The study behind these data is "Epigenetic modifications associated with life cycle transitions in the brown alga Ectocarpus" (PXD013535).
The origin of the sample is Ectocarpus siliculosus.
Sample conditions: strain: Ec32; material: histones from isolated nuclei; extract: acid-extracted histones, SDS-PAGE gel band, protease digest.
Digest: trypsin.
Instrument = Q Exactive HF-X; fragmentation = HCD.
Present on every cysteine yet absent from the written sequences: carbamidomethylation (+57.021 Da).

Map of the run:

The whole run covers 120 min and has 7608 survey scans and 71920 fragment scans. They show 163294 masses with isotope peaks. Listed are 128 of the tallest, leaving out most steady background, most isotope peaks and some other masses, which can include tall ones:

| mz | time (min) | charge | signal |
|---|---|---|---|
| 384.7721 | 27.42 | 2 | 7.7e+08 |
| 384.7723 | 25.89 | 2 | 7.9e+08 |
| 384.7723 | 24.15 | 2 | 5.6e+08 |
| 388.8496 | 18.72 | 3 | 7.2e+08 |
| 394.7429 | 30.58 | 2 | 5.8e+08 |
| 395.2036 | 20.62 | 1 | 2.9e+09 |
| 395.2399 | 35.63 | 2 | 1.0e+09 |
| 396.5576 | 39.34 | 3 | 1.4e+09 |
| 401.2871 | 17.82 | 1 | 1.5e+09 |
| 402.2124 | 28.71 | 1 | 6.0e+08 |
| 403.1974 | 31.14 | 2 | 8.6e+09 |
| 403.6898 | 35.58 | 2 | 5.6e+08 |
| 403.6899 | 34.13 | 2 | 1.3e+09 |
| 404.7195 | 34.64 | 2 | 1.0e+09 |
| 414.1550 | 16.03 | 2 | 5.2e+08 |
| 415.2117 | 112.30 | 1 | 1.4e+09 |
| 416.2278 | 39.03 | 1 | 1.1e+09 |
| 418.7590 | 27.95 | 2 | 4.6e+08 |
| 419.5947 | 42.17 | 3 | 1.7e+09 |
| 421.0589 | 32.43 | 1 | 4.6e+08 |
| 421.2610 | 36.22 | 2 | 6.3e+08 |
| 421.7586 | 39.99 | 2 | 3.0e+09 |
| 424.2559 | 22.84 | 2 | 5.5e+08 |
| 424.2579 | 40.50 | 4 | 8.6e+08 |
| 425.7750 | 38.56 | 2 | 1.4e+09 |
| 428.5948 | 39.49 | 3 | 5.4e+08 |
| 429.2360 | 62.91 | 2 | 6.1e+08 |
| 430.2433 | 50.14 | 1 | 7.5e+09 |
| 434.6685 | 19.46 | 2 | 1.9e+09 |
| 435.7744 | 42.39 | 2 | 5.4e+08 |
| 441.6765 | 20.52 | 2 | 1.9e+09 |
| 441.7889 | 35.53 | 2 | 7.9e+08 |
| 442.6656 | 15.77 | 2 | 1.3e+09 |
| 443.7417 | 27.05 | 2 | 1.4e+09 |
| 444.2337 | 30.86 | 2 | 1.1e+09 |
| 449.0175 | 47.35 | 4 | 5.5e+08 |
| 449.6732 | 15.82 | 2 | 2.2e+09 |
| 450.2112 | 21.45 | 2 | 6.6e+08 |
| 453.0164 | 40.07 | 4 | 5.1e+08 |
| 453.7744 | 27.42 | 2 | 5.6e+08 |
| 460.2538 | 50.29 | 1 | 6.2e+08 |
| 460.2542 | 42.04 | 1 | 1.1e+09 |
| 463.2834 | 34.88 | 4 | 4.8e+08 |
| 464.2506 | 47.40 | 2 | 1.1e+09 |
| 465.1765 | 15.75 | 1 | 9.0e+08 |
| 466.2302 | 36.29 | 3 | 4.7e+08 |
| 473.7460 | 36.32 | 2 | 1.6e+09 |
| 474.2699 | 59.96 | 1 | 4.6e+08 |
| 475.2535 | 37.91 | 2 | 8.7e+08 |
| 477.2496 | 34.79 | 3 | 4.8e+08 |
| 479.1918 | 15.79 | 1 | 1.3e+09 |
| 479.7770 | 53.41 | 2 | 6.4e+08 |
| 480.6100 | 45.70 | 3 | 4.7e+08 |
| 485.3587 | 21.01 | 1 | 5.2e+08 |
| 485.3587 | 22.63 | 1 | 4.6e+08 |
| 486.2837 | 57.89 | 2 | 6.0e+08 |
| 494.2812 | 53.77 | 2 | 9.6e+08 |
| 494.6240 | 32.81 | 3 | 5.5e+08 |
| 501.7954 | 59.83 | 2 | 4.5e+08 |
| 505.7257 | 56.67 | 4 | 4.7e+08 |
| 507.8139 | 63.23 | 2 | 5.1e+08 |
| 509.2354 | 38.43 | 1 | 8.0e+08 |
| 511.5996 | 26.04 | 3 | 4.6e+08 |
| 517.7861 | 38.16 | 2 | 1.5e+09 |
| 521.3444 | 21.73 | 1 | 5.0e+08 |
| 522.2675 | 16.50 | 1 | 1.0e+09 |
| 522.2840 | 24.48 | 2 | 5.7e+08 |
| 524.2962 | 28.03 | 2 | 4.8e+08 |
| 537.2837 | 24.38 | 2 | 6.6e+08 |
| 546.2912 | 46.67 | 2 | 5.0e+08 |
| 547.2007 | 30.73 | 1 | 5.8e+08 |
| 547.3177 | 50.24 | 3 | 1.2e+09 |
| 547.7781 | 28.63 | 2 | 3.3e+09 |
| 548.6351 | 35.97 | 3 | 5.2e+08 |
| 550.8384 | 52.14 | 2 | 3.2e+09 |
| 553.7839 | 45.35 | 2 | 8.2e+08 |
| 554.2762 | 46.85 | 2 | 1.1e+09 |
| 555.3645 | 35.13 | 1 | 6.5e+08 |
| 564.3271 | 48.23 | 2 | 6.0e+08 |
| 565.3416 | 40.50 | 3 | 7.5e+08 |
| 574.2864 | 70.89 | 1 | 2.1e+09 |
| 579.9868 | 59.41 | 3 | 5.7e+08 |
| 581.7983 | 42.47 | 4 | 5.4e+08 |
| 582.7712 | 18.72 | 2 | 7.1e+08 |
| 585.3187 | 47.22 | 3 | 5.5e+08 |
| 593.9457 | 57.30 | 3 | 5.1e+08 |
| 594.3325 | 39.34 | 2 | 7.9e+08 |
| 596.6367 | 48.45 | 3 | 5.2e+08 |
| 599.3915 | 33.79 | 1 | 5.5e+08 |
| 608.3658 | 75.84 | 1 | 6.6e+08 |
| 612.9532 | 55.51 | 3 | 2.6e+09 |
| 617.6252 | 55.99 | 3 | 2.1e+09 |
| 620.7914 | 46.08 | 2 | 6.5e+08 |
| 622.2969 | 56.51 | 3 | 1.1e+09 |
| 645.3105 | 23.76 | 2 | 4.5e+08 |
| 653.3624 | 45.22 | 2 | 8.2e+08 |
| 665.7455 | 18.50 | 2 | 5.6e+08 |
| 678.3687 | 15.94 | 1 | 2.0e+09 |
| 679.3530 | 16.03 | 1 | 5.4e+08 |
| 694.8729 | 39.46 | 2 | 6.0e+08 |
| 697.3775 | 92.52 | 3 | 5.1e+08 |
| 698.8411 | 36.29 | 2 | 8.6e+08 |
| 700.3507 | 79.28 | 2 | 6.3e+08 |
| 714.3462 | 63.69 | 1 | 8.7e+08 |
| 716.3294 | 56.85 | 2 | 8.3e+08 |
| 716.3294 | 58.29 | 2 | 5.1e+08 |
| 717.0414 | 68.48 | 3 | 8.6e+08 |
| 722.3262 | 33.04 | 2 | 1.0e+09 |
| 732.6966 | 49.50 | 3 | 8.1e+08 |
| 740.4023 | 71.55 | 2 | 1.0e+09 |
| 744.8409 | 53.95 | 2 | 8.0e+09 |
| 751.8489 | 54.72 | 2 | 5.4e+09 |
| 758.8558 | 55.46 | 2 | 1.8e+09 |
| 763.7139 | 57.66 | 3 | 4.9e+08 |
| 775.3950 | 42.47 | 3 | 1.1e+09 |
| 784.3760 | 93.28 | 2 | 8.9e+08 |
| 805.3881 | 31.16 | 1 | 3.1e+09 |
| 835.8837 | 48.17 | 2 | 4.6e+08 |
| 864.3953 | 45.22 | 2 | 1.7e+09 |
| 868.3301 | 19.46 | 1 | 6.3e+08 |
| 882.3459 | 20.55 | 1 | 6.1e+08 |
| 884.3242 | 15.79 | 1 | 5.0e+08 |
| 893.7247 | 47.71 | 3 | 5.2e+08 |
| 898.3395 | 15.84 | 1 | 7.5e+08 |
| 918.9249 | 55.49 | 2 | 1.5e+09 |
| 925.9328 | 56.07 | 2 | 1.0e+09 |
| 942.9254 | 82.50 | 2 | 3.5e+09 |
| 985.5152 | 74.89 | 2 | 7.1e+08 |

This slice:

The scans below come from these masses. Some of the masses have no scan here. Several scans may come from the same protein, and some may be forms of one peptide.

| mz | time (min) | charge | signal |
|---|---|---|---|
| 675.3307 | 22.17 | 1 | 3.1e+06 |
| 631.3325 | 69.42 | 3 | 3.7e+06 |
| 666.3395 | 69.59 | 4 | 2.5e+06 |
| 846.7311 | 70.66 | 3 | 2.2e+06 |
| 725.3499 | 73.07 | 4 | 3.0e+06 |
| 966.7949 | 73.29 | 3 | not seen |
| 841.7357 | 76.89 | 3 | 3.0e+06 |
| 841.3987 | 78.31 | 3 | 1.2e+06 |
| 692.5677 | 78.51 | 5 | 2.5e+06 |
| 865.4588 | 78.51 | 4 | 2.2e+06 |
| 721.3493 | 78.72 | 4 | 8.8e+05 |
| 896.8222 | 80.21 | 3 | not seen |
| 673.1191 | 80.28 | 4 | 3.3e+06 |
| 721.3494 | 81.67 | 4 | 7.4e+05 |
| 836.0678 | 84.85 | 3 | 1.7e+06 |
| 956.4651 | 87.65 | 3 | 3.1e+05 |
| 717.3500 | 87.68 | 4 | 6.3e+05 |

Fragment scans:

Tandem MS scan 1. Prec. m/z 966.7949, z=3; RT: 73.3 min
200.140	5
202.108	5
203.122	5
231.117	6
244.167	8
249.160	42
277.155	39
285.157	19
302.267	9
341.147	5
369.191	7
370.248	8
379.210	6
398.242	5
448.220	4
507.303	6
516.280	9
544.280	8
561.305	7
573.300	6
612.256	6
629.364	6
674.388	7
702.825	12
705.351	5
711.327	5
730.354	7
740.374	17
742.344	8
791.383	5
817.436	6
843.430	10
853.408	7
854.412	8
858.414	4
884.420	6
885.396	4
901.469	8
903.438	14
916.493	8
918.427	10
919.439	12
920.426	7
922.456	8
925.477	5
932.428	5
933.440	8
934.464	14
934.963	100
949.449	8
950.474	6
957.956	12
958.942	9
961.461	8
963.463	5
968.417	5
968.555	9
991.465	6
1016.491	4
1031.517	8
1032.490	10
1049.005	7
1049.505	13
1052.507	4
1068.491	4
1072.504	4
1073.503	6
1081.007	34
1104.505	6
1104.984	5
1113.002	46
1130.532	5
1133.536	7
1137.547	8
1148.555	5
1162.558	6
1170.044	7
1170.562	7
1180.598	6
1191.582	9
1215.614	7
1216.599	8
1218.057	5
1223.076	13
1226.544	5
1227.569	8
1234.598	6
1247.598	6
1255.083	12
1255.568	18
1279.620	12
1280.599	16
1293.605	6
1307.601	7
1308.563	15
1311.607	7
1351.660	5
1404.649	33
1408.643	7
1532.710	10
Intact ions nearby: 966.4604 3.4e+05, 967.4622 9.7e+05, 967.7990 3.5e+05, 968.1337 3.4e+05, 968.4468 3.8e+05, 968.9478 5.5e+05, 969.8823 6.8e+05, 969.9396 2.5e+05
Ranking:
* IYIGNLPM[+15.9949]DVTEKDM[+15.9949]DDVFYKFGR (prob. 99%)
From: RRM domain-containing protein (Esi_0000_0324, D8LB97)
Peak labels: a2 (249.160); b2 (277.155); int. IGN (285.157); y3 (379.210); int. IGNL (398.242); int. YIGN (448.220); y4 (507.303); b5-17 (544.280); b5 (561.305); b6 (674.388); y6 (817.436); y7 (916.493); y15(2+) (933.440); b9-17 (1016.491); y8 (1031.517); y18-64(2+) (1081.007); y18-17(2+) (1104.505); y18(2+) (1113.002); b11-18 (1215.614); b11-17 (1216.599); y20-17(2+) (1218.057); y21-64(2+) (1223.076); y20(2+) (1226.544); y21(2+) (1255.083); y22-64(2+) (1279.620); y10 (1293.605); y22(2+) (1311.607); y11 (1408.643)

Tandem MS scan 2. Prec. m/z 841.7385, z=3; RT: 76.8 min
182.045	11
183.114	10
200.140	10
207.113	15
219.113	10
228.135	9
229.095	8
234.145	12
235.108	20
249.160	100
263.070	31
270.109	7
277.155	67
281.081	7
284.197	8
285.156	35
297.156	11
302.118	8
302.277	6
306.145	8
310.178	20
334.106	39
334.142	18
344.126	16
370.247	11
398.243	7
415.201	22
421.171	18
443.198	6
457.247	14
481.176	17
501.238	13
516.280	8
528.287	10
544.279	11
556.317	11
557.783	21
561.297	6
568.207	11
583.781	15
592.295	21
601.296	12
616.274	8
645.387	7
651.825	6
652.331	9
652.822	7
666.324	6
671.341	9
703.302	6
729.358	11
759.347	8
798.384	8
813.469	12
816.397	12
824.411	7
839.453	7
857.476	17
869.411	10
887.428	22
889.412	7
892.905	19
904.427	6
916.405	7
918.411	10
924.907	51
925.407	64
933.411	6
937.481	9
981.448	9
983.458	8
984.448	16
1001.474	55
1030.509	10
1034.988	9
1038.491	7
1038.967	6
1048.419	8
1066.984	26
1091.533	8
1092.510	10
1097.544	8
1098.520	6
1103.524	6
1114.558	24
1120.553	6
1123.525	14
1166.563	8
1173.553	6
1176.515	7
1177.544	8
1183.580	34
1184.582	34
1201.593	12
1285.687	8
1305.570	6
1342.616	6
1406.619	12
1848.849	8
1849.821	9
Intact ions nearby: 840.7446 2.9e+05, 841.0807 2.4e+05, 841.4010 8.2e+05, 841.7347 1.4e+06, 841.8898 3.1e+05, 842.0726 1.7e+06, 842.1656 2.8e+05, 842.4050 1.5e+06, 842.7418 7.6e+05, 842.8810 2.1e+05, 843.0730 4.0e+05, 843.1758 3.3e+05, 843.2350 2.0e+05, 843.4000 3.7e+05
Ranking:
* IYIGNLPMDVTEKDM[+15.9949]DDVFYK selected as M+1 (prob. 90%)
From: RRM domain-containing protein (Esi_0000_0324, D8LB97)
Peak labels: a2 (249.160); b2 (277.155); int. IGN (285.156); y2 (310.178); int. PMD (344.126); int. IGNL (398.243); int. PMDV (443.198); y3 (457.247); b5-17 (544.279); y4 (556.317); y5 (671.341); y7-64 (869.411); y15-64(2+) (892.905); y15(2+) (924.907); y15(2+) isotope (925.407); y7 (933.411); y16(2+) (981.448); y18-64(2+) (1034.988); y18(2+) (1066.984); y19(2+) (1123.525); y9 (1176.515); y10 (1305.570); y11-64 (1342.616); y11 (1406.619)

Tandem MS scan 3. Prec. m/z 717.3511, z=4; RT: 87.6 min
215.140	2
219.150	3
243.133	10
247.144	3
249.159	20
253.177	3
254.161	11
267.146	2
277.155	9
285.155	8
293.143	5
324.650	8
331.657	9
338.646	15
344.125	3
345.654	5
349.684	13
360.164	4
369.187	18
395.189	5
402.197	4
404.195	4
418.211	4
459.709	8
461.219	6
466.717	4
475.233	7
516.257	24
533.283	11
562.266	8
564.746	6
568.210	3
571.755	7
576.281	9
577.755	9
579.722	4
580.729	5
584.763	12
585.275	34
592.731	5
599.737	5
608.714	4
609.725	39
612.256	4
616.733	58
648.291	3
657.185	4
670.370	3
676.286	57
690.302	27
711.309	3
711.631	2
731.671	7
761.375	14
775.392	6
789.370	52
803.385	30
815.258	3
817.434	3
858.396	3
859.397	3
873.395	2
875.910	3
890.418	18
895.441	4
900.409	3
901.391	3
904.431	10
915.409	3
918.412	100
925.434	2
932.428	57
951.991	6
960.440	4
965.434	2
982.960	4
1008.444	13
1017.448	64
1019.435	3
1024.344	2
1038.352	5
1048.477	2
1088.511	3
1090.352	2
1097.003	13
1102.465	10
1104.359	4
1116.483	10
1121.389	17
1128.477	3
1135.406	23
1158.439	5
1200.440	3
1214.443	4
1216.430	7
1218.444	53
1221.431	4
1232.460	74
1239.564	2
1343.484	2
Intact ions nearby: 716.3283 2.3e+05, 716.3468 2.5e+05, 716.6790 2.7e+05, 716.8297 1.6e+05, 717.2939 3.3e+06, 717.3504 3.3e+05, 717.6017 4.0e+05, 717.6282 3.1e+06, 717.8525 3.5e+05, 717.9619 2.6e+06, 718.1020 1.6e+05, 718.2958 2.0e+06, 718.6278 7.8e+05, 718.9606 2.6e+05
Compared with scan 1, the neutral mass is about 31.99 Da lighter. Recurring here: scan 1's b2 and y6. Moved by the same mass, divided by the ion's charge: scan 1's y18(2+) to 1097.003.
Ranking:
* IYIGNLPMDVTEKDMDDVFYKFGR (prob. 90%)
From: RRM domain-containing protein (Esi_0000_0324, D8LB97)
Peak labels: a2 (249.159); b2 (277.155); y5 (670.370); y18(3+) (731.671); y6 (817.434); y14(2+) (875.910); y16(2+) (982.960); y17(2+) (1048.477); y18(2+) (1097.003)

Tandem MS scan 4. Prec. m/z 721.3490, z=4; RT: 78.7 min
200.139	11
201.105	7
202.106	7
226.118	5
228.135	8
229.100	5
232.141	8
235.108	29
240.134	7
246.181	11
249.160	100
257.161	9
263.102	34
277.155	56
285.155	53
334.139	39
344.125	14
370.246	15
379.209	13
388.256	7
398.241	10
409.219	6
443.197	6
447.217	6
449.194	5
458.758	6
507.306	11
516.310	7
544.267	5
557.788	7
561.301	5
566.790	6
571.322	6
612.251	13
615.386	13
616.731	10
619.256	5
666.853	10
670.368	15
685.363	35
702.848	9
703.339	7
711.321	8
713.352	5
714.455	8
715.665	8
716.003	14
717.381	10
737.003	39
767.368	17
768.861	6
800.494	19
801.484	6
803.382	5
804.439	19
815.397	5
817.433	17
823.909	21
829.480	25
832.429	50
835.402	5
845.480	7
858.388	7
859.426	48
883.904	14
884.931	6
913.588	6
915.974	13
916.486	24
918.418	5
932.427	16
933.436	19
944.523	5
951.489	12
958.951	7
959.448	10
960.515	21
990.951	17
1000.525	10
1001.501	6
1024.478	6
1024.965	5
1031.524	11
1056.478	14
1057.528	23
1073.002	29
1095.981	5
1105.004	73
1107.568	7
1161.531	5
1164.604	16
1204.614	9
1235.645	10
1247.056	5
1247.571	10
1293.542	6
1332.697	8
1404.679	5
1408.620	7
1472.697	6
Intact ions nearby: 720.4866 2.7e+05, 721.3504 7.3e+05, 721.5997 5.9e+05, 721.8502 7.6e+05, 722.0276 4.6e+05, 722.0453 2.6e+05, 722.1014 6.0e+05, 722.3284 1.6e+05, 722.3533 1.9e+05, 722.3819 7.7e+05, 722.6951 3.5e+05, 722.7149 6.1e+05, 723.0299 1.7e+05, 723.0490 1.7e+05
Against scan 1, this peptide measures about 16.00 Da lighter. The peaks in common include scan 1's b5, y3, y4, y6, y7, y8, y11 and y15(2+). Moved by the same mass, divided by the ion's charge: scan 1's y18(2+) to 1105.004.
Ranking:
* IYIGNLPMDVTEKDM[+15.9949]DDVFYKFGR (prob. 99%)
From: RRM domain-containing protein (Esi_0000_0324, D8LB97)
Peak labels: y2 (232.141); a2 (249.160); b2 (277.155); int. IGN (285.155); int. PMD (344.125); y3 (379.209); int. IGNL (398.241); y6(2+) (409.219); int. PMDV (443.197); y7(2+) (458.758); y4 (507.306); b5-17 (544.267); b5 (561.301); y5 (670.368); y18(3+) (737.003); y12(2+) (768.861); y6 (817.433); b21(3+) (835.402); y14(2+) (883.904); y7 (916.486); y15(2+) (933.436); y16-64(2+) (958.951); y16-64(2+) isotope (959.448); y16(2+) (990.951); b18-18(2+) (1024.478); b18-17(2+) (1024.965); y8 (1031.524); y17(2+) (1056.478); y18-64(2+) (1073.002); y18-18(2+) (1095.981); y18(2+) (1105.004); y19(2+) (1161.531); y21(2+) (1247.056); y11 (1408.620)
Likely also present: VRTDVNFPAGFMDVVQIQK, charge 3, m/z 722.05; its peaks: y3 (388.256); y4 (516.310); b5 (571.322); y5 (615.386); b6 (685.363); y6 (714.455); y7 (829.480); b7 (832.429); y8 (960.515); b9 (1000.525); y10 (1164.604); b11 (1204.614); y11 (1235.645); y12 (1332.697)

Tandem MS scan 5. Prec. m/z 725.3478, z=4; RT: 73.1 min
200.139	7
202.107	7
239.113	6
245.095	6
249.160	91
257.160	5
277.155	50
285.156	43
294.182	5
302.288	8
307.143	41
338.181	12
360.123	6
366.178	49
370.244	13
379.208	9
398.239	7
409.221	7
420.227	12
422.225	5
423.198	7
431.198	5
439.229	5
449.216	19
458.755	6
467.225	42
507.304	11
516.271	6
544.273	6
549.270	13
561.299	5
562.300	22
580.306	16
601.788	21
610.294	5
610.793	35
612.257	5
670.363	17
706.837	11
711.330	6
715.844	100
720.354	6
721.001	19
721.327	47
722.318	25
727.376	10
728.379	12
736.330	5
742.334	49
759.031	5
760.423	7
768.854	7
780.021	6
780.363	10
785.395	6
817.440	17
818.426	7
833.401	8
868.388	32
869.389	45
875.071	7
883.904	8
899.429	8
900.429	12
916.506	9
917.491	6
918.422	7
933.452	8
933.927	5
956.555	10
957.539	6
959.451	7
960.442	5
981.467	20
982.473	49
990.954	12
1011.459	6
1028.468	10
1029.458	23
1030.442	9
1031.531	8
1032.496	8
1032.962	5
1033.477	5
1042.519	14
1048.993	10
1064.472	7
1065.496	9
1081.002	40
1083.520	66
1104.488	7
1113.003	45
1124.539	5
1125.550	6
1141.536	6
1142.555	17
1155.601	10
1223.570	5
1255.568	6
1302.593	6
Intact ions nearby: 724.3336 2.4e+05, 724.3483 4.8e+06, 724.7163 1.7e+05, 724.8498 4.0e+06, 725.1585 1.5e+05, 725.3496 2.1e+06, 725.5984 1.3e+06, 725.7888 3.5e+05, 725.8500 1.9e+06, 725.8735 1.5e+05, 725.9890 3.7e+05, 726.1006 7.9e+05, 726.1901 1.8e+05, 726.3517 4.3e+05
Same neutral mass as scan 1, in a different charge state and at about the same time. The peaks in common include scan 1's b2, b5, y3, y4, y6, y7, y8 and y18(2+).
Ranking:
* IYIGNLPM[+15.9949]DVTEKDM[+15.9949]DDVFYKFGR (prob. 99%)
From: RRM domain-containing protein (Esi_0000_0324, D8LB97)
Peak labels: a2 (249.160); b2 (277.155); int. IGN (285.156); int. PM[+15.9949]D (360.123); y3 (379.208); int. IGNL (398.239); y6(2+) (409.221); y7(2+) (458.755); y4 (507.304); y8(2+) (516.271); b5-17 (544.273); b5 (561.299); y5 (670.363); y18(3+) (742.334); y12(2+) (768.854); y19(3+) (780.021); y19(3+) isotope (780.363); y6 (817.440); y14(2+) (883.904); y7 (916.506); y16(2+) (990.954); y8 (1031.531); b18-17(2+) (1032.962); y17(2+) (1064.472); y18-64(2+) (1081.002); y18-17(2+) (1104.488); y18(2+) (1113.003); y22-18(2+) (1302.593)

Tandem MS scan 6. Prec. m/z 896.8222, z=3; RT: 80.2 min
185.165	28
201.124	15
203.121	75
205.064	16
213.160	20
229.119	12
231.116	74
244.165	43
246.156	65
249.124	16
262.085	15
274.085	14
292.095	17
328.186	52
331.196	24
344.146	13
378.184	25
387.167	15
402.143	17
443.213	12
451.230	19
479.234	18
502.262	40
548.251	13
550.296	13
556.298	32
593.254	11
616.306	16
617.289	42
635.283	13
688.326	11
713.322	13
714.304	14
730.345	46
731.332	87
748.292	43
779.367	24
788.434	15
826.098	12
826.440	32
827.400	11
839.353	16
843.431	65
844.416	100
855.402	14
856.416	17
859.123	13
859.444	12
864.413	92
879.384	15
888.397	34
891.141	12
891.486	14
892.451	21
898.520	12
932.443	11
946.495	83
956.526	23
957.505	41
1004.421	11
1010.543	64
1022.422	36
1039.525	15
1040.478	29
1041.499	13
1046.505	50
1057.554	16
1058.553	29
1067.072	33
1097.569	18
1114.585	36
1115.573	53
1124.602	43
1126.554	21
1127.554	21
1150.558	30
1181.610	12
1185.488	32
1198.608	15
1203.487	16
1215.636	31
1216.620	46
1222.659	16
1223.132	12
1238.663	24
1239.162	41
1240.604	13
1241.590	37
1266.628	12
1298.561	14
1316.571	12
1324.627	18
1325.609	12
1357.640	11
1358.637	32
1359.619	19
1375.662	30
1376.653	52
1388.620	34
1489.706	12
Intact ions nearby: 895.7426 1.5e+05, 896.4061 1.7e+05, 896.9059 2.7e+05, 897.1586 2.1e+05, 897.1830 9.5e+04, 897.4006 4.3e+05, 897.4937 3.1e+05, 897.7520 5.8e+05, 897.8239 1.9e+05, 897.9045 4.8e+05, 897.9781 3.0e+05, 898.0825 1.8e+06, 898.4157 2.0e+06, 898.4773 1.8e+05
Ranking:
* IVDIDLKTPARPPAFGFITFQDAR (prob. 90%)
From: RRM domain-containing protein (Esi_0000_0324, D8LB97)
Peak labels: a2 (185.165); b2 (213.160); y2 (246.156); b3 (328.186); int. DID (344.146); int. VDID (443.213); b5 (556.298); y23(3+) (859.123); prec-17(3+) (891.141); b8 (898.520); y17(2+) (946.495); y18(2+) (1010.543); y20(2+) (1124.602); y22(2+) (1238.663); y22(2+) isotope (1239.162)

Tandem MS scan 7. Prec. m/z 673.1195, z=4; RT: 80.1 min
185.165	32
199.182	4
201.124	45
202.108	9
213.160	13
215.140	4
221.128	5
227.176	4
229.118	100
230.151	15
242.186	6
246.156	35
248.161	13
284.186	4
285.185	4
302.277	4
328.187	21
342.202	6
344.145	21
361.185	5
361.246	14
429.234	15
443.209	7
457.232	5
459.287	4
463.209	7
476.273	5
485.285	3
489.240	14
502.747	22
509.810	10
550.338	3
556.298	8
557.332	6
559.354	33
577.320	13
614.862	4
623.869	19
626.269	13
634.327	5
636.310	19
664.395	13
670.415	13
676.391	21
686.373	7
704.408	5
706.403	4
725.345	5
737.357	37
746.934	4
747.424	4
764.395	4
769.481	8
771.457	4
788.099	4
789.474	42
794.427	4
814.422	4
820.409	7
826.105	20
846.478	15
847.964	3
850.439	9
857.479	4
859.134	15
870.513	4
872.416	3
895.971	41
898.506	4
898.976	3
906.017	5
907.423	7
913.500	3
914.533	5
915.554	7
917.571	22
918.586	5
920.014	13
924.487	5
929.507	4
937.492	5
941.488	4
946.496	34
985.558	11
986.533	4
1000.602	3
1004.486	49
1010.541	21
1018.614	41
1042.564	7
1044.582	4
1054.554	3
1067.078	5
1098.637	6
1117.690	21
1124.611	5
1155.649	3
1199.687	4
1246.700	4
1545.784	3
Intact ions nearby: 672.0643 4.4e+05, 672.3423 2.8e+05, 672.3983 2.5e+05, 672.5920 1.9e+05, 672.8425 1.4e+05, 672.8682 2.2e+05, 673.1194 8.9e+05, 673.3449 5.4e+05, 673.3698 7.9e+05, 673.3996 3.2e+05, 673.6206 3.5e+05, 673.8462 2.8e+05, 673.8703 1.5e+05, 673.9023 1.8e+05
Ranking:
* IVDIDLKTPARPPAFGFITFQDAR selected as M+1 (prob. 99%)
From: RRM domain-containing protein (Esi_0000_0324, D8LB97)
Peak labels: a2 (185.165); b2 (213.160); y2 (246.156); b3 (328.187); int. IDL (342.202); int. DID (344.145); y3 (361.185); int. DIDL (457.232); y4 (489.240); b5 (556.298); y5 (636.310); y6 (737.357); y22(3+) (826.105); b16(2+) (846.478); y7 (850.439); y23(3+) (859.134); y16(2+) (895.971); b17(2+) (920.014); y17-18(2+) (937.492); y17(2+) (946.496); y18(2+) (1010.541); y19(2+) (1067.078)

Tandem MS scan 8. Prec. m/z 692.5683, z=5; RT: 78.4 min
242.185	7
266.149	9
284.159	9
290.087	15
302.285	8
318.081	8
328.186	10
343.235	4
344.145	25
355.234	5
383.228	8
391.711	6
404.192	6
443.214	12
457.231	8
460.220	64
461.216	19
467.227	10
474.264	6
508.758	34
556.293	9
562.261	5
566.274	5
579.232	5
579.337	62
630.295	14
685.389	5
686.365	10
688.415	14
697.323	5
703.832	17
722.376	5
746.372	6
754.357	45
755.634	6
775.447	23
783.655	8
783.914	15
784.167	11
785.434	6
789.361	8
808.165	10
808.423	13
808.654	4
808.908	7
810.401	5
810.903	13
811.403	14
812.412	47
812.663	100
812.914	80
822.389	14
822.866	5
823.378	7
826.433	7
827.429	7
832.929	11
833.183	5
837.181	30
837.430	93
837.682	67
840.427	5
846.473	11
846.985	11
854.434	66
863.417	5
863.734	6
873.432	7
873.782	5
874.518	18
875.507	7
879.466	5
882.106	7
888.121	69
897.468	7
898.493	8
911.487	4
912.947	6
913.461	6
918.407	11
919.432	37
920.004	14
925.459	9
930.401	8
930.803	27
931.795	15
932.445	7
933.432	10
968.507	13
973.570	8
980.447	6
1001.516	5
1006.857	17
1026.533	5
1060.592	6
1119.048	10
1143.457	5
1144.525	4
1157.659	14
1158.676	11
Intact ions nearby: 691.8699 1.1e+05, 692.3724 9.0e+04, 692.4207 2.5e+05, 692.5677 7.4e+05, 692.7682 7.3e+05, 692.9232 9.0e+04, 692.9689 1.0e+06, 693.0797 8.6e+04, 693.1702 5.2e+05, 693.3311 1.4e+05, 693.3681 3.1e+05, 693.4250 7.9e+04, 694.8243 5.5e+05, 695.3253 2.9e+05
Ranking:
* IVDIDLKTPARPPAFGFITFQDARDAEEAVR (prob. 99%)
From: RRM domain-containing protein (Esi_0000_0324, D8LB97)
Peak labels: int. PPA (266.149); b3 (328.186); int. LKT (343.235); int. DID (344.145); int. VDID (443.214); int. DIDL (457.231); y4 (474.264); y9(2+) (508.758); b5 (556.293); y10(2+) (566.274); y11(2+) (630.295); y12(2+) (703.832); y20(3+) (746.372); y13(2+) (754.357); y7 (789.361); y14(2+) (810.903); y14(2+) isotope (811.403); b16(2+) (846.473); y23(3+) (854.434); y24(3+) (888.121); b17-17(2+) (911.487); y16(2+) (912.947); b17(2+) (920.004); y25(3+) (930.803); y26(3+) (968.507); y27(3+) (1006.857); y20(2+) (1119.048)

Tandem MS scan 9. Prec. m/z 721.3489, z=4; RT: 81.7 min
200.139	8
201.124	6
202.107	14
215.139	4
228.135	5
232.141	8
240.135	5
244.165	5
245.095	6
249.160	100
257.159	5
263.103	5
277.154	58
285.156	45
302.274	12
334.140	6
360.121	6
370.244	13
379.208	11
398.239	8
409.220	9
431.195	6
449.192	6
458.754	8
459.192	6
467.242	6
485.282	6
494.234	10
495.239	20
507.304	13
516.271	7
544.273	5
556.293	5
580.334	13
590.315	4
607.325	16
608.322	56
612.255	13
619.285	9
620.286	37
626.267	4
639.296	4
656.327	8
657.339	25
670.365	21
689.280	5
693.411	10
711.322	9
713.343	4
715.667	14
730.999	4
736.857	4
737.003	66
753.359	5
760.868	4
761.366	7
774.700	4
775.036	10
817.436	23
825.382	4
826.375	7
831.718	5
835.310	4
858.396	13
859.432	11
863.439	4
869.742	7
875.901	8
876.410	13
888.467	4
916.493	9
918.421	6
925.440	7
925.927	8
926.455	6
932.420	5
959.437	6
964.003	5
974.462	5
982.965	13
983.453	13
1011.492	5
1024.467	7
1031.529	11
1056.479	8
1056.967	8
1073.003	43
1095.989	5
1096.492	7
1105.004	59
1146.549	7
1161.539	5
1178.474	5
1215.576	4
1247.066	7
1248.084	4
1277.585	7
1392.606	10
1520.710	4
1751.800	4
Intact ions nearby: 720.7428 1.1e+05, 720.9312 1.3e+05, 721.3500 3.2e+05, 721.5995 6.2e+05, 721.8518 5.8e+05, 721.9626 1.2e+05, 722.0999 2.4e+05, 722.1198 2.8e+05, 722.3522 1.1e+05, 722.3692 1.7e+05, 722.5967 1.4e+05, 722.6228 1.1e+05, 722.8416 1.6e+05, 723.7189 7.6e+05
Same precursor as scan 4, but 3 min later. A modification may sit on another residue here, which would move the fragments between the two sites. Shared peaks include that scan's y7, y7(2+), y8, y17(2+), y18(2+), y18(3+), y19(2+) and y21(2+).
Ranking:
* IYIGNLPM[+15.9949]DVTEKDMDDVFYKFGR (prob. 99%)
From: RRM domain-containing protein (Esi_0000_0324, D8LB97)
Peak labels: int. NL-28 (200.139); int. VT (201.124); int. NL (228.135); y2 (232.141); int. PM[+15.9949] (245.095); a2 (249.160); b2 (277.154); int. IGN (285.156); int. PM[+15.9949]D (360.121); y3 (379.208); int. IGNL (398.239); y6(2+) (409.220); y7(2+) (458.754); int. PM[+15.9949]DV (459.192); y4 (507.304); y8(2+) (516.271); b5-17 (544.273); y10(2+) (639.296); y5 (670.365); int. PM[+15.9949]DVTE (689.280); y18(3+) (737.003); y12(2+) (760.868); y12(2+) isotope (761.366); y19(3+) (774.700); y19(3+) isotope (775.036); y6 (817.436); y13(2+) (825.382); y21(3+) (831.718); y14(2+) (875.901); y14(2+) isotope (876.410); y7 (916.493); y15(2+) (925.440); y16-17(2+) (974.462); y16(2+) (982.965); b18-18(2+) (1024.467); y8 (1031.529); y17(2+) (1056.479); y18-64(2+) (1073.003); y18-18(2+) (1095.989); y18-17(2+) (1096.492); y18(2+) (1105.004); y9 (1146.549); y19(2+) (1161.539); y21(2+) (1247.066); y10 (1277.585); y11 (1392.606); y12 (1520.710)

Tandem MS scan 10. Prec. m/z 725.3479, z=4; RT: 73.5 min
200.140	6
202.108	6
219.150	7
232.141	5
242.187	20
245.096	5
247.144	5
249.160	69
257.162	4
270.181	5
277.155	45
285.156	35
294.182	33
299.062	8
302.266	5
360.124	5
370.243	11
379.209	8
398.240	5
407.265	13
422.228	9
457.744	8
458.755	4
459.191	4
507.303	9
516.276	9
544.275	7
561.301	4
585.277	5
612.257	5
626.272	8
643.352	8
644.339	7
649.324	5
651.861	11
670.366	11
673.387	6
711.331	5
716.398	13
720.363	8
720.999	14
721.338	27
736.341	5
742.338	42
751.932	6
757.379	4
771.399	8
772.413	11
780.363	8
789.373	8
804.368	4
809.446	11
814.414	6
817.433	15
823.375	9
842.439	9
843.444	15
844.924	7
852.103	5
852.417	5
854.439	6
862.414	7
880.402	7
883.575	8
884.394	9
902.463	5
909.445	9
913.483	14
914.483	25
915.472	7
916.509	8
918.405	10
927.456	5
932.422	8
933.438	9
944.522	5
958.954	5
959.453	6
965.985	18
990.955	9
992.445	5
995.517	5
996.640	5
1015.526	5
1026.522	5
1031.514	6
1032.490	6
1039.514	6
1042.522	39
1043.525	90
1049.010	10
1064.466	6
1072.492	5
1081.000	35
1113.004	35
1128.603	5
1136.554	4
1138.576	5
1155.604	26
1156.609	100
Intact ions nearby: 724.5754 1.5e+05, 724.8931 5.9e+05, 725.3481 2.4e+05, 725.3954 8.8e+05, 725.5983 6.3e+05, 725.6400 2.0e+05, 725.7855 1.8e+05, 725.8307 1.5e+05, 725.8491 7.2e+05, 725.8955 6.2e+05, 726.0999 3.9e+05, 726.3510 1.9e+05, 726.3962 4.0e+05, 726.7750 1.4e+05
The same neutral mass as scan 1, at another charge and at about the same time. Recurring here: that scan's b5, y3, y4, y6, y7, y8, y15(2+) and y18(2+).
Ranking:
* IYIGNLPM[+15.9949]DVTEKDM[+15.9949]DDVFYKFGR (prob. 99%)
From: RRM domain-containing protein (Esi_0000_0324, D8LB97)
Peak labels: y2 (232.141); a2 (249.160); b2 (277.155); int. IGN (285.156); int. PM[+15.9949]D (360.124); y3 (379.209); int. IGNL (398.240); y7(2+) (458.755); int. PM[+15.9949]DV (459.191); y4 (507.303); y8(2+) (516.276); b5-17 (544.275); b5 (561.301); y5 (670.366); y18(3+) (742.338); y6 (817.433); y7 (916.509); y15(2+) (933.438); y16-64(2+) (958.954); y16-64(2+) isotope (959.453); y16(2+) (990.955); y8 (1031.514); y17(2+) (1064.466); y18-64(2+) (1081.000); y18(2+) (1113.004)

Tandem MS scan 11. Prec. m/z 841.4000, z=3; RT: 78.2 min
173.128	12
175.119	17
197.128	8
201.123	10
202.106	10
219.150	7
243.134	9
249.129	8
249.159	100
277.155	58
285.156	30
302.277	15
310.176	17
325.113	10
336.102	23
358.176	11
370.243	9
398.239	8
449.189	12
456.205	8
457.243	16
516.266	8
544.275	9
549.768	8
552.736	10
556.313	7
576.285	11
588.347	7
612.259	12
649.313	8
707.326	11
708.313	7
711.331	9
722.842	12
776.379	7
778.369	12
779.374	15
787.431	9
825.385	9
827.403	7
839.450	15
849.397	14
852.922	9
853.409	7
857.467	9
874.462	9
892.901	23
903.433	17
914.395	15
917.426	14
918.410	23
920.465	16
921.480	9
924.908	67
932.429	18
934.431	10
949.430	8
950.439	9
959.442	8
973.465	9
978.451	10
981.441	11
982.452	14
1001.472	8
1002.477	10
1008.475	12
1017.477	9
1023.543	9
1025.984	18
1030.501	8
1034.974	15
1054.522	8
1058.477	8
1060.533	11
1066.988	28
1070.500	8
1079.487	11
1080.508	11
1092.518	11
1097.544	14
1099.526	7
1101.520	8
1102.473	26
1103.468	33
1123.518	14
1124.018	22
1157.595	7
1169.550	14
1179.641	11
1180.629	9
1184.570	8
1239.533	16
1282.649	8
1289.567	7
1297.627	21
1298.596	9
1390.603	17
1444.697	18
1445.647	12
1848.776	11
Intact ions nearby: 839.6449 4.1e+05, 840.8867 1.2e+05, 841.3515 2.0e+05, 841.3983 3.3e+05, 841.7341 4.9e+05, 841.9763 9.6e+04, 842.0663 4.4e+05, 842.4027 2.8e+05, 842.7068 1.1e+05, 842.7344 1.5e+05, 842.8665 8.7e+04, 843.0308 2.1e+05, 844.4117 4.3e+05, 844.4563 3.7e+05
Compared with scan 9, the neutral mass is about 360.19 Da lighter. Shared peaks include scan 9's b2. Shifted by that mass, divided by the ion's charge: that scan's y5 to 310.176 (y2 here), y6 to 457.243 (y3 here), y7 to 556.313 (y4 here), y18(2+) to 924.908 (y15(2+) here), y19(2+) to 981.441 (y16(2+) here).
Ranking:
* IYIGNLPM[+15.9949]DVTEKDMDDVFYK (prob. 90%)
From: RRM domain-containing protein (Esi_0000_0324, D8LB97)
Peak labels: a2 (249.159); b2 (277.155); int. IGN (285.156); y2 (310.176); int. LPM[+15.9949] (358.176); int. IGNL (398.239); y3 (457.243); b5-17 (544.275); y4 (556.313); y15-64(2+) (892.901); b16-18(2+) (917.426); y15(2+) (924.908); y16(2+) (981.441); y18-64(2+) (1034.974); y18-17(2+) (1058.477); y18(2+) (1066.988); y19(2+) (1123.518); y19(2+) isotope (1124.018); y10 (1289.567); y11 (1390.603); y15 (1848.776)

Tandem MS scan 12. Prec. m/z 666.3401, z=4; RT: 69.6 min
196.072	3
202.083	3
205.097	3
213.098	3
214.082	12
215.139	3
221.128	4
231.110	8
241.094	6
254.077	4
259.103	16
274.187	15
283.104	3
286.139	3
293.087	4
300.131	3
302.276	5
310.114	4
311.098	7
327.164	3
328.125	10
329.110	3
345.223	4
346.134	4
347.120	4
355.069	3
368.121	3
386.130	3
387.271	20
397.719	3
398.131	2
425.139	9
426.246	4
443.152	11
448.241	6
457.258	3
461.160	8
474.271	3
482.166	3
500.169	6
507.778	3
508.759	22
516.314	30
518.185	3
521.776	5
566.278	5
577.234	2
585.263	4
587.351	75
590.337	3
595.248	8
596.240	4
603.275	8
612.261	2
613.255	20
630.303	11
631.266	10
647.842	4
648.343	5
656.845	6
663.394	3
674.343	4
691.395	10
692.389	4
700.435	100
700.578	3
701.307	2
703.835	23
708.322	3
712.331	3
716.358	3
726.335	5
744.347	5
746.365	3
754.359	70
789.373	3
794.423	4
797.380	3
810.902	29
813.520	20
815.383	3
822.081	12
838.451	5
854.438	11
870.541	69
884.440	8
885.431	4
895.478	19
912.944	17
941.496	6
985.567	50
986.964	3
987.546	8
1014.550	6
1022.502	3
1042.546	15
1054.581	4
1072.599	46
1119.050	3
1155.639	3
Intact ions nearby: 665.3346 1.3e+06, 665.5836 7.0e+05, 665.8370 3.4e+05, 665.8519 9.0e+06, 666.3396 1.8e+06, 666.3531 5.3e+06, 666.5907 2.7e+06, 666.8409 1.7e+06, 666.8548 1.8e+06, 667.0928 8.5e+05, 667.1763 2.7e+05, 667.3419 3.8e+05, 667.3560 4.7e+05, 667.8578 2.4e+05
Relative to scan 8, the neutral mass is about 796.47 Da lighter. Shared peaks include that scan's y11(2+), y12(2+), y13(2+), y14(2+), y16(2+), y20(2+), y20(3+) and y23(3+). Shifted by that mass, divided by the ion's charge: scan 8's b16(2+) to 448.241 (b9(2+) here), b17(2+) to 521.776 (b10(2+) here).
Ranking:
* TPARPPAFGFITFQDARDAEEAVR (prob. 99%)
From: RRM domain-containing protein (Esi_0000_0324, D8LB97)
Peak labels: y2 (274.187); y3 (345.223); b4 (426.246); b9(2+) (448.241); y4 (474.271); y9(2+) (508.759); b10(2+) (521.776); y10(2+) (566.278); int. PARPPA (590.337); y11(2+) (630.303); a7 (663.394); y6 (674.343); b7 (691.395); y12(2+) (703.835); y20(3+) (746.365); y13(2+) (754.359); y7 (789.373); y14(2+) (810.902); y22(3+) (822.081); b8 (838.451); y23(3+) (854.438); y15(2+) (884.440); b9 (895.478); y16(2+) (912.944); a10 (1014.550); b10 (1042.546); y20(2+) (1119.050); b11 (1155.639)
Likely also present: GGGSSDGLLAEIVR, charge 2, m/z 665.85; its peaks: b4 (259.103); b5 (346.134); y3 (387.271); b6 (461.160); y4 (516.314); b7 (518.185); y5 (587.351); b8 (631.266); y6 (700.435); b9 (744.347); y7 (813.520); b10 (815.383); y8 (870.541); y9 (985.567); y10 (1072.599)

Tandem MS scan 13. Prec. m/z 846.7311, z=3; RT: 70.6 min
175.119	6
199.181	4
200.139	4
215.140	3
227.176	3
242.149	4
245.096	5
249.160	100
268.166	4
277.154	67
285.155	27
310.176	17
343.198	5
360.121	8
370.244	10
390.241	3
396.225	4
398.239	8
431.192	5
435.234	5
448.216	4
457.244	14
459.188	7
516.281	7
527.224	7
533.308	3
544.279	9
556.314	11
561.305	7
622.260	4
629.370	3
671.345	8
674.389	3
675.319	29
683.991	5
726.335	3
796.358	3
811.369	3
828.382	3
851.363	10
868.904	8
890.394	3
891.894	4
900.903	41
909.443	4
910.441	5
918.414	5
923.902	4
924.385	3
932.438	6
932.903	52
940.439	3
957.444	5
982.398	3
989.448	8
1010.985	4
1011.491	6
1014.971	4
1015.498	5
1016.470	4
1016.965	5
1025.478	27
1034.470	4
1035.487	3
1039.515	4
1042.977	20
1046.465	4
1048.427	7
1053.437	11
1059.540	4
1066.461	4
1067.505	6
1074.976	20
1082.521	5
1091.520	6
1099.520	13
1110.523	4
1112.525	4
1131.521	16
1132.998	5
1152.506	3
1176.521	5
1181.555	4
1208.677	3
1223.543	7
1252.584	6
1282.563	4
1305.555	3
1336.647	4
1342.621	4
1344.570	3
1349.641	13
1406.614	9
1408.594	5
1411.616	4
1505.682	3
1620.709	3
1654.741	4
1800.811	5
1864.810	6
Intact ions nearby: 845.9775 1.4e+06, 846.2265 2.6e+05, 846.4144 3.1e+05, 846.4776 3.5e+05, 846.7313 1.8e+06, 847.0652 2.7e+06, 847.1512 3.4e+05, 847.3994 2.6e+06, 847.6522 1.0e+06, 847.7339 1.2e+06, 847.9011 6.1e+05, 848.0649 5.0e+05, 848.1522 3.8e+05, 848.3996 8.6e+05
Relative to scan 11, the neutral mass is about 15.99 Da heavier. The peaks in common include scan 11's b2, y2, y3 and y4. Moved by the same mass, divided by the ion's charge: that scan's y10 to 1305.555, y11 to 1406.614, y15(2+) to 932.903, y16(2+) to 989.448, y18(2+) to 1074.976.
Ranking:
* IYIGNLPM[+15.9949]DVTEKDM[+15.9949]DDVFYK (prob. 99%)
From: RRM domain-containing protein (Esi_0000_0324, D8LB97)
Peak labels: int. PM[+15.9949] (245.096); a2 (249.160); b2 (277.154); int. IGN (285.155); y2 (310.176); int. PM[+15.9949]D (360.121); b3 (390.241); int. IGNL (398.239); int. YIGN (448.216); y3 (457.244); int. PM[+15.9949]DV (459.188); a5 (533.308); b5-17 (544.279); y4 (556.314); b5 (561.305); y5 (671.345); b6 (674.389); y15-64(2+) (900.903); y15-18(2+) (923.902); y15-17(2+) (924.385); y15(2+) (932.903); y16-64(2+) (957.444); y16(2+) (989.448); b9-18 (1015.498); b9-17 (1016.470); y18-64(2+) (1042.977); y17(2+) (1046.465); y8 (1048.427); y18-17(2+) (1066.461); y18(2+) (1074.976); y19-64(2+) (1099.520); y9-64 (1112.525); y19(2+) (1131.521); y9 (1176.521); y10 (1305.555); y11-64 (1342.621); y11 (1406.614); y12 (1505.682); y13 (1620.709); y15-64 (1800.811); y15 (1864.810)

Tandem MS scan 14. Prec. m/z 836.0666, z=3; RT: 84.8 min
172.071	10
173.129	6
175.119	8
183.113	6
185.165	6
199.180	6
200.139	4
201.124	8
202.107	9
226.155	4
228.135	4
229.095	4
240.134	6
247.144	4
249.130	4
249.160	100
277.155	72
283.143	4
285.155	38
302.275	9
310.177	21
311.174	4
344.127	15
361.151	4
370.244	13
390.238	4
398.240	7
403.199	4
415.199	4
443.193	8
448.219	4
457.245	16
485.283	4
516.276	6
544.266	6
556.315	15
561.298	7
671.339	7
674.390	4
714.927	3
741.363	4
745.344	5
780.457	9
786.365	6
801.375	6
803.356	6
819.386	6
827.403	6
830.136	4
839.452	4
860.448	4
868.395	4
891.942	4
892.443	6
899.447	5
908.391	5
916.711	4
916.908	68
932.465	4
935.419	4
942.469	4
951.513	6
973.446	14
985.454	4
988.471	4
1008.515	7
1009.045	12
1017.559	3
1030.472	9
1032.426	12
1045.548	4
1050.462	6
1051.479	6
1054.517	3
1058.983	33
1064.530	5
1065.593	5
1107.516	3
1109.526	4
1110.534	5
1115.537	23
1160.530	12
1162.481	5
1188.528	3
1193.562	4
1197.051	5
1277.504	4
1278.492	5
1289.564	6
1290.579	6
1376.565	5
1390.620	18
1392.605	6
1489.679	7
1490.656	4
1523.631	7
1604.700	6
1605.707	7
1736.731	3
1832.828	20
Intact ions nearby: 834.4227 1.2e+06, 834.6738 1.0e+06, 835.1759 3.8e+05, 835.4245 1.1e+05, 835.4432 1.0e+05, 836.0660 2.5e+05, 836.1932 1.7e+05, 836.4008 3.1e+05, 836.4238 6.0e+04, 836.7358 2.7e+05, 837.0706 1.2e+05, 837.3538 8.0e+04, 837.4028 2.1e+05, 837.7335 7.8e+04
Relative to scan 11, the neutral mass is about 16.00 Da lighter. Shared peaks include that scan's b2, y2, y3, y4, y10 and y11. Shifted by that mass, divided by the ion's charge: scan 11's y15(2+) to 916.908, y16(2+) to 973.446, y18(2+) to 1058.983, y19(2+) to 1115.537.
Ranking:
* IYIGNLPMDVTEKDMDDVFYK (prob. 99%)
From: RRM domain-containing protein (Esi_0000_0324, D8LB97)
Peak labels: int. GN (172.071); int. VT-28 (173.129); int. VT-18 (183.113); int. NL-28 (200.139); int. VT (201.124); int. NL (228.135); int. VF (247.144); a2 (249.160); b2 (277.155); int. IGN (285.155); y2 (310.177); int. PMD (344.127); b3 (390.238); int. IGNL (398.240); int. PMDV (443.193); int. YIGN (448.219); y3 (457.245); b5-17 (544.266); y4 (556.315); b5 (561.298); y5 (671.339); b6 (674.390); y12(2+) (745.344); y6 (786.365); y14(2+) (868.395); y15-17(2+) (908.391); y15(2+) (916.908); y16(2+) (973.446); y17(2+) (1030.472); y8 (1032.426); y18-17(2+) (1050.462); y18(2+) (1058.983); y19(2+) (1115.537); y9 (1160.530); y20-17(2+) (1188.528); y20(2+) (1197.051); y10 (1289.564); y10 isotope (1290.579); y11 (1390.620); y12 (1489.679); y13 (1604.700); y13 isotope (1605.707); y15 (1832.828)

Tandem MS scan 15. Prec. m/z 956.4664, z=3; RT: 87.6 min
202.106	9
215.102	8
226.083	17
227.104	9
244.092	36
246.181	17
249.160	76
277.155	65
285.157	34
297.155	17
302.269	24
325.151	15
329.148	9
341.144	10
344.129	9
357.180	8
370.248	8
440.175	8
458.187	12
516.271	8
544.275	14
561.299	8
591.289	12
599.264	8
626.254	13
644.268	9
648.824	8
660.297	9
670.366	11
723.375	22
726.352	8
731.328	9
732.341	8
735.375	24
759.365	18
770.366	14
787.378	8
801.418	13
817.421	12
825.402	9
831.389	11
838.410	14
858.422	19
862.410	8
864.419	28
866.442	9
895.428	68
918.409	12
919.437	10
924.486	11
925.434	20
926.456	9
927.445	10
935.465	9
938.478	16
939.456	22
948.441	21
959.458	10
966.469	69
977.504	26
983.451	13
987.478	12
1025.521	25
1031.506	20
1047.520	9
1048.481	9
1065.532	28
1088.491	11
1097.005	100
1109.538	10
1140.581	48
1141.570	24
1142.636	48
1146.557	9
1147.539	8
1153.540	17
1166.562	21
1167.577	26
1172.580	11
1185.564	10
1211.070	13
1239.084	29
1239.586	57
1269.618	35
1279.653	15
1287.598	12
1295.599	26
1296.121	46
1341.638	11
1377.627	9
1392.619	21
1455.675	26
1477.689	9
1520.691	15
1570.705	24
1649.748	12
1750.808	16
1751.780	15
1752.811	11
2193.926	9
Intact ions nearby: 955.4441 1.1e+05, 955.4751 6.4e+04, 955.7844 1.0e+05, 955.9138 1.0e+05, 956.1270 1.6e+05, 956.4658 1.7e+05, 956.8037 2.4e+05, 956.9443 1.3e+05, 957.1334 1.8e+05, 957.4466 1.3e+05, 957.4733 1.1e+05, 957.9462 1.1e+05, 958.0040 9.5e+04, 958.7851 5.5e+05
Ranking:
* IYIGNLPMDVTEKDMDDVFYKFGR selected as M+1 (prob. 99%)
From: RRM domain-containing protein (Esi_0000_0324, D8LB97)
Peak labels: a2 (249.160); b2 (277.155); int. IGN (285.157); y8(2+) (516.271); b5-17 (544.275); b5 (561.299); y5 (670.366); y6 (817.421); y15(2+) (925.434); y17(2+) (1048.481); y18-17(2+) (1088.491); y18(2+) (1097.005); y9 (1146.557); y19(2+) (1153.540); y21(2+) (1239.084); y21(2+) isotope (1239.586); y22(2+) (1295.599); y11 (1392.619); y12 (1520.691); y13 (1649.748); y14 (1750.808)

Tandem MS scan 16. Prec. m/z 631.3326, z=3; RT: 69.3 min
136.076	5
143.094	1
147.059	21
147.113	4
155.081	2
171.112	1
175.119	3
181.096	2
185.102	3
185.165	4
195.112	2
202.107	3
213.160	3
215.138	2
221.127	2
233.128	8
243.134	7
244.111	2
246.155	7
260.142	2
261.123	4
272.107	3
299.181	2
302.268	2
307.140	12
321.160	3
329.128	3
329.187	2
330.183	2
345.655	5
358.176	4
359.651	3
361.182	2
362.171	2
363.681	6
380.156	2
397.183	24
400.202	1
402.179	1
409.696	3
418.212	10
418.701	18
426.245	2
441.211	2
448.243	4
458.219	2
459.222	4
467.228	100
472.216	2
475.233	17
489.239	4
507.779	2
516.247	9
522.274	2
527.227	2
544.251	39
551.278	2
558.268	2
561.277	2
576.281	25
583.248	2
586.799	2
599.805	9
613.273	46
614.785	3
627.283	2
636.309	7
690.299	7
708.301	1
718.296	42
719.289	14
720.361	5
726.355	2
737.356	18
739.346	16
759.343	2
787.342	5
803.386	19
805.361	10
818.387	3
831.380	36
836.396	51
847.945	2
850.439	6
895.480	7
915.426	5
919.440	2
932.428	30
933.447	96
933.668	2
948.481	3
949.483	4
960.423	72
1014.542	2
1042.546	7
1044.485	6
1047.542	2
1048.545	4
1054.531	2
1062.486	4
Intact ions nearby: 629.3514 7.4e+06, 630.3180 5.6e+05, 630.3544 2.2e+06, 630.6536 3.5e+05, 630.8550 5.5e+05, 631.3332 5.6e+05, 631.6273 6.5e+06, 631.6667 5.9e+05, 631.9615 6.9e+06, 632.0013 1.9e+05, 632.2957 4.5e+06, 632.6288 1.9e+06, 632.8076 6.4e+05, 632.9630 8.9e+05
Compared with scan 12, this peptide measures about 770.36 Da lighter. The peaks in common include scan 12's b4, b9, b9(2+) and b10. Moved by the same mass, divided by the ion's charge: scan 12's y10(2+) to 181.096 (y3(2+) here).
Ranking:
* TPARPPAFGFITFQDAR (prob. 90%)
From: RRM domain-containing protein (Esi_0000_0324, D8LB97)
Peak labels: a2 (171.112); y1 (175.119); y3(2+) (181.096); y2 (246.155); y3 (361.182); b4 (426.245); b9(2+) (448.243); y4-17 (472.216); y4 (489.239); y5 (636.309); y6 (737.356); y7 (850.439); b9 (895.480); b10 (1042.546); y9 (1054.531)

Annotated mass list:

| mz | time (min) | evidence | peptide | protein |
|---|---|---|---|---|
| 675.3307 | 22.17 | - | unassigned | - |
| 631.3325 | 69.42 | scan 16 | TPARPPAFGFITFQDAR | RRM domain-containing protein (D8LB97) |
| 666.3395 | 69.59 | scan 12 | TPARPPAFGFITFQDARDAEEAVR | RRM domain-containing protein (D8LB97) |
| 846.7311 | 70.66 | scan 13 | IYIGNLPM[+15.9949]DVTEKDM[+15.9949]DDVFYK | RRM domain-containing protein (D8LB97) |
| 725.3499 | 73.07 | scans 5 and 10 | IYIGNLPM[+15.9949]DVTEKDM[+15.9949]DDVFYKFGR | RRM domain-containing protein (D8LB97) |
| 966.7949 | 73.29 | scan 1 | IYIGNLPM[+15.9949]DVTEKDM[+15.9949]DDVFYKFGR | RRM domain-containing protein (D8LB97) |
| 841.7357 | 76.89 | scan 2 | IYIGNLPMDVTEKDM[+15.9949]DDVFYK selected as M+1 | RRM domain-containing protein (D8LB97) |
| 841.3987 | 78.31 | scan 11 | IYIGNLPM[+15.9949]DVTEKDMDDVFYK | RRM domain-containing protein (D8LB97) |
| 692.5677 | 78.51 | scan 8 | IVDIDLKTPARPPAFGFITFQDARDAEEAVR | RRM domain-containing protein (D8LB97) |
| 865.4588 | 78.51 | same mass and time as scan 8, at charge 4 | IVDIDLKTPARPPAFGFITFQDARDAEEAVR | RRM domain-containing protein (D8LB97) |
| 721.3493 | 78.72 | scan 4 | IYIGNLPMDVTEKDM[+15.9949]DDVFYKFGR | RRM domain-containing protein (D8LB97) |
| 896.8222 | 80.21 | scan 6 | IVDIDLKTPARPPAFGFITFQDAR | RRM domain-containing protein (D8LB97) |
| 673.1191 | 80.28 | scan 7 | IVDIDLKTPARPPAFGFITFQDAR selected as M+1 | RRM domain-containing protein (D8LB97) |
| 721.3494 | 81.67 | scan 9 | IYIGNLPM[+15.9949]DVTEKDMDDVFYKFGR | RRM domain-containing protein (D8LB97) |
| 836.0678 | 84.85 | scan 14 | IYIGNLPMDVTEKDMDDVFYK | RRM domain-containing protein (D8LB97) |
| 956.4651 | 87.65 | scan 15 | IYIGNLPMDVTEKDMDDVFYKFGR selected as M+1 | RRM domain-containing protein (D8LB97) |
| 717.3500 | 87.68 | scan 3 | IYIGNLPMDVTEKDMDDVFYKFGR | RRM domain-containing protein (D8LB97) |

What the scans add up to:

- Scans 1, 2, 3, 4, 5, 6, 7, 8, 9, 10, 11, 12, 13, 14, 15 and 16: 6 peptides of RRM domain-containing protein (Esi_0000_0324, D8LB97). These scans cover residues 4-58 of its 330 residues.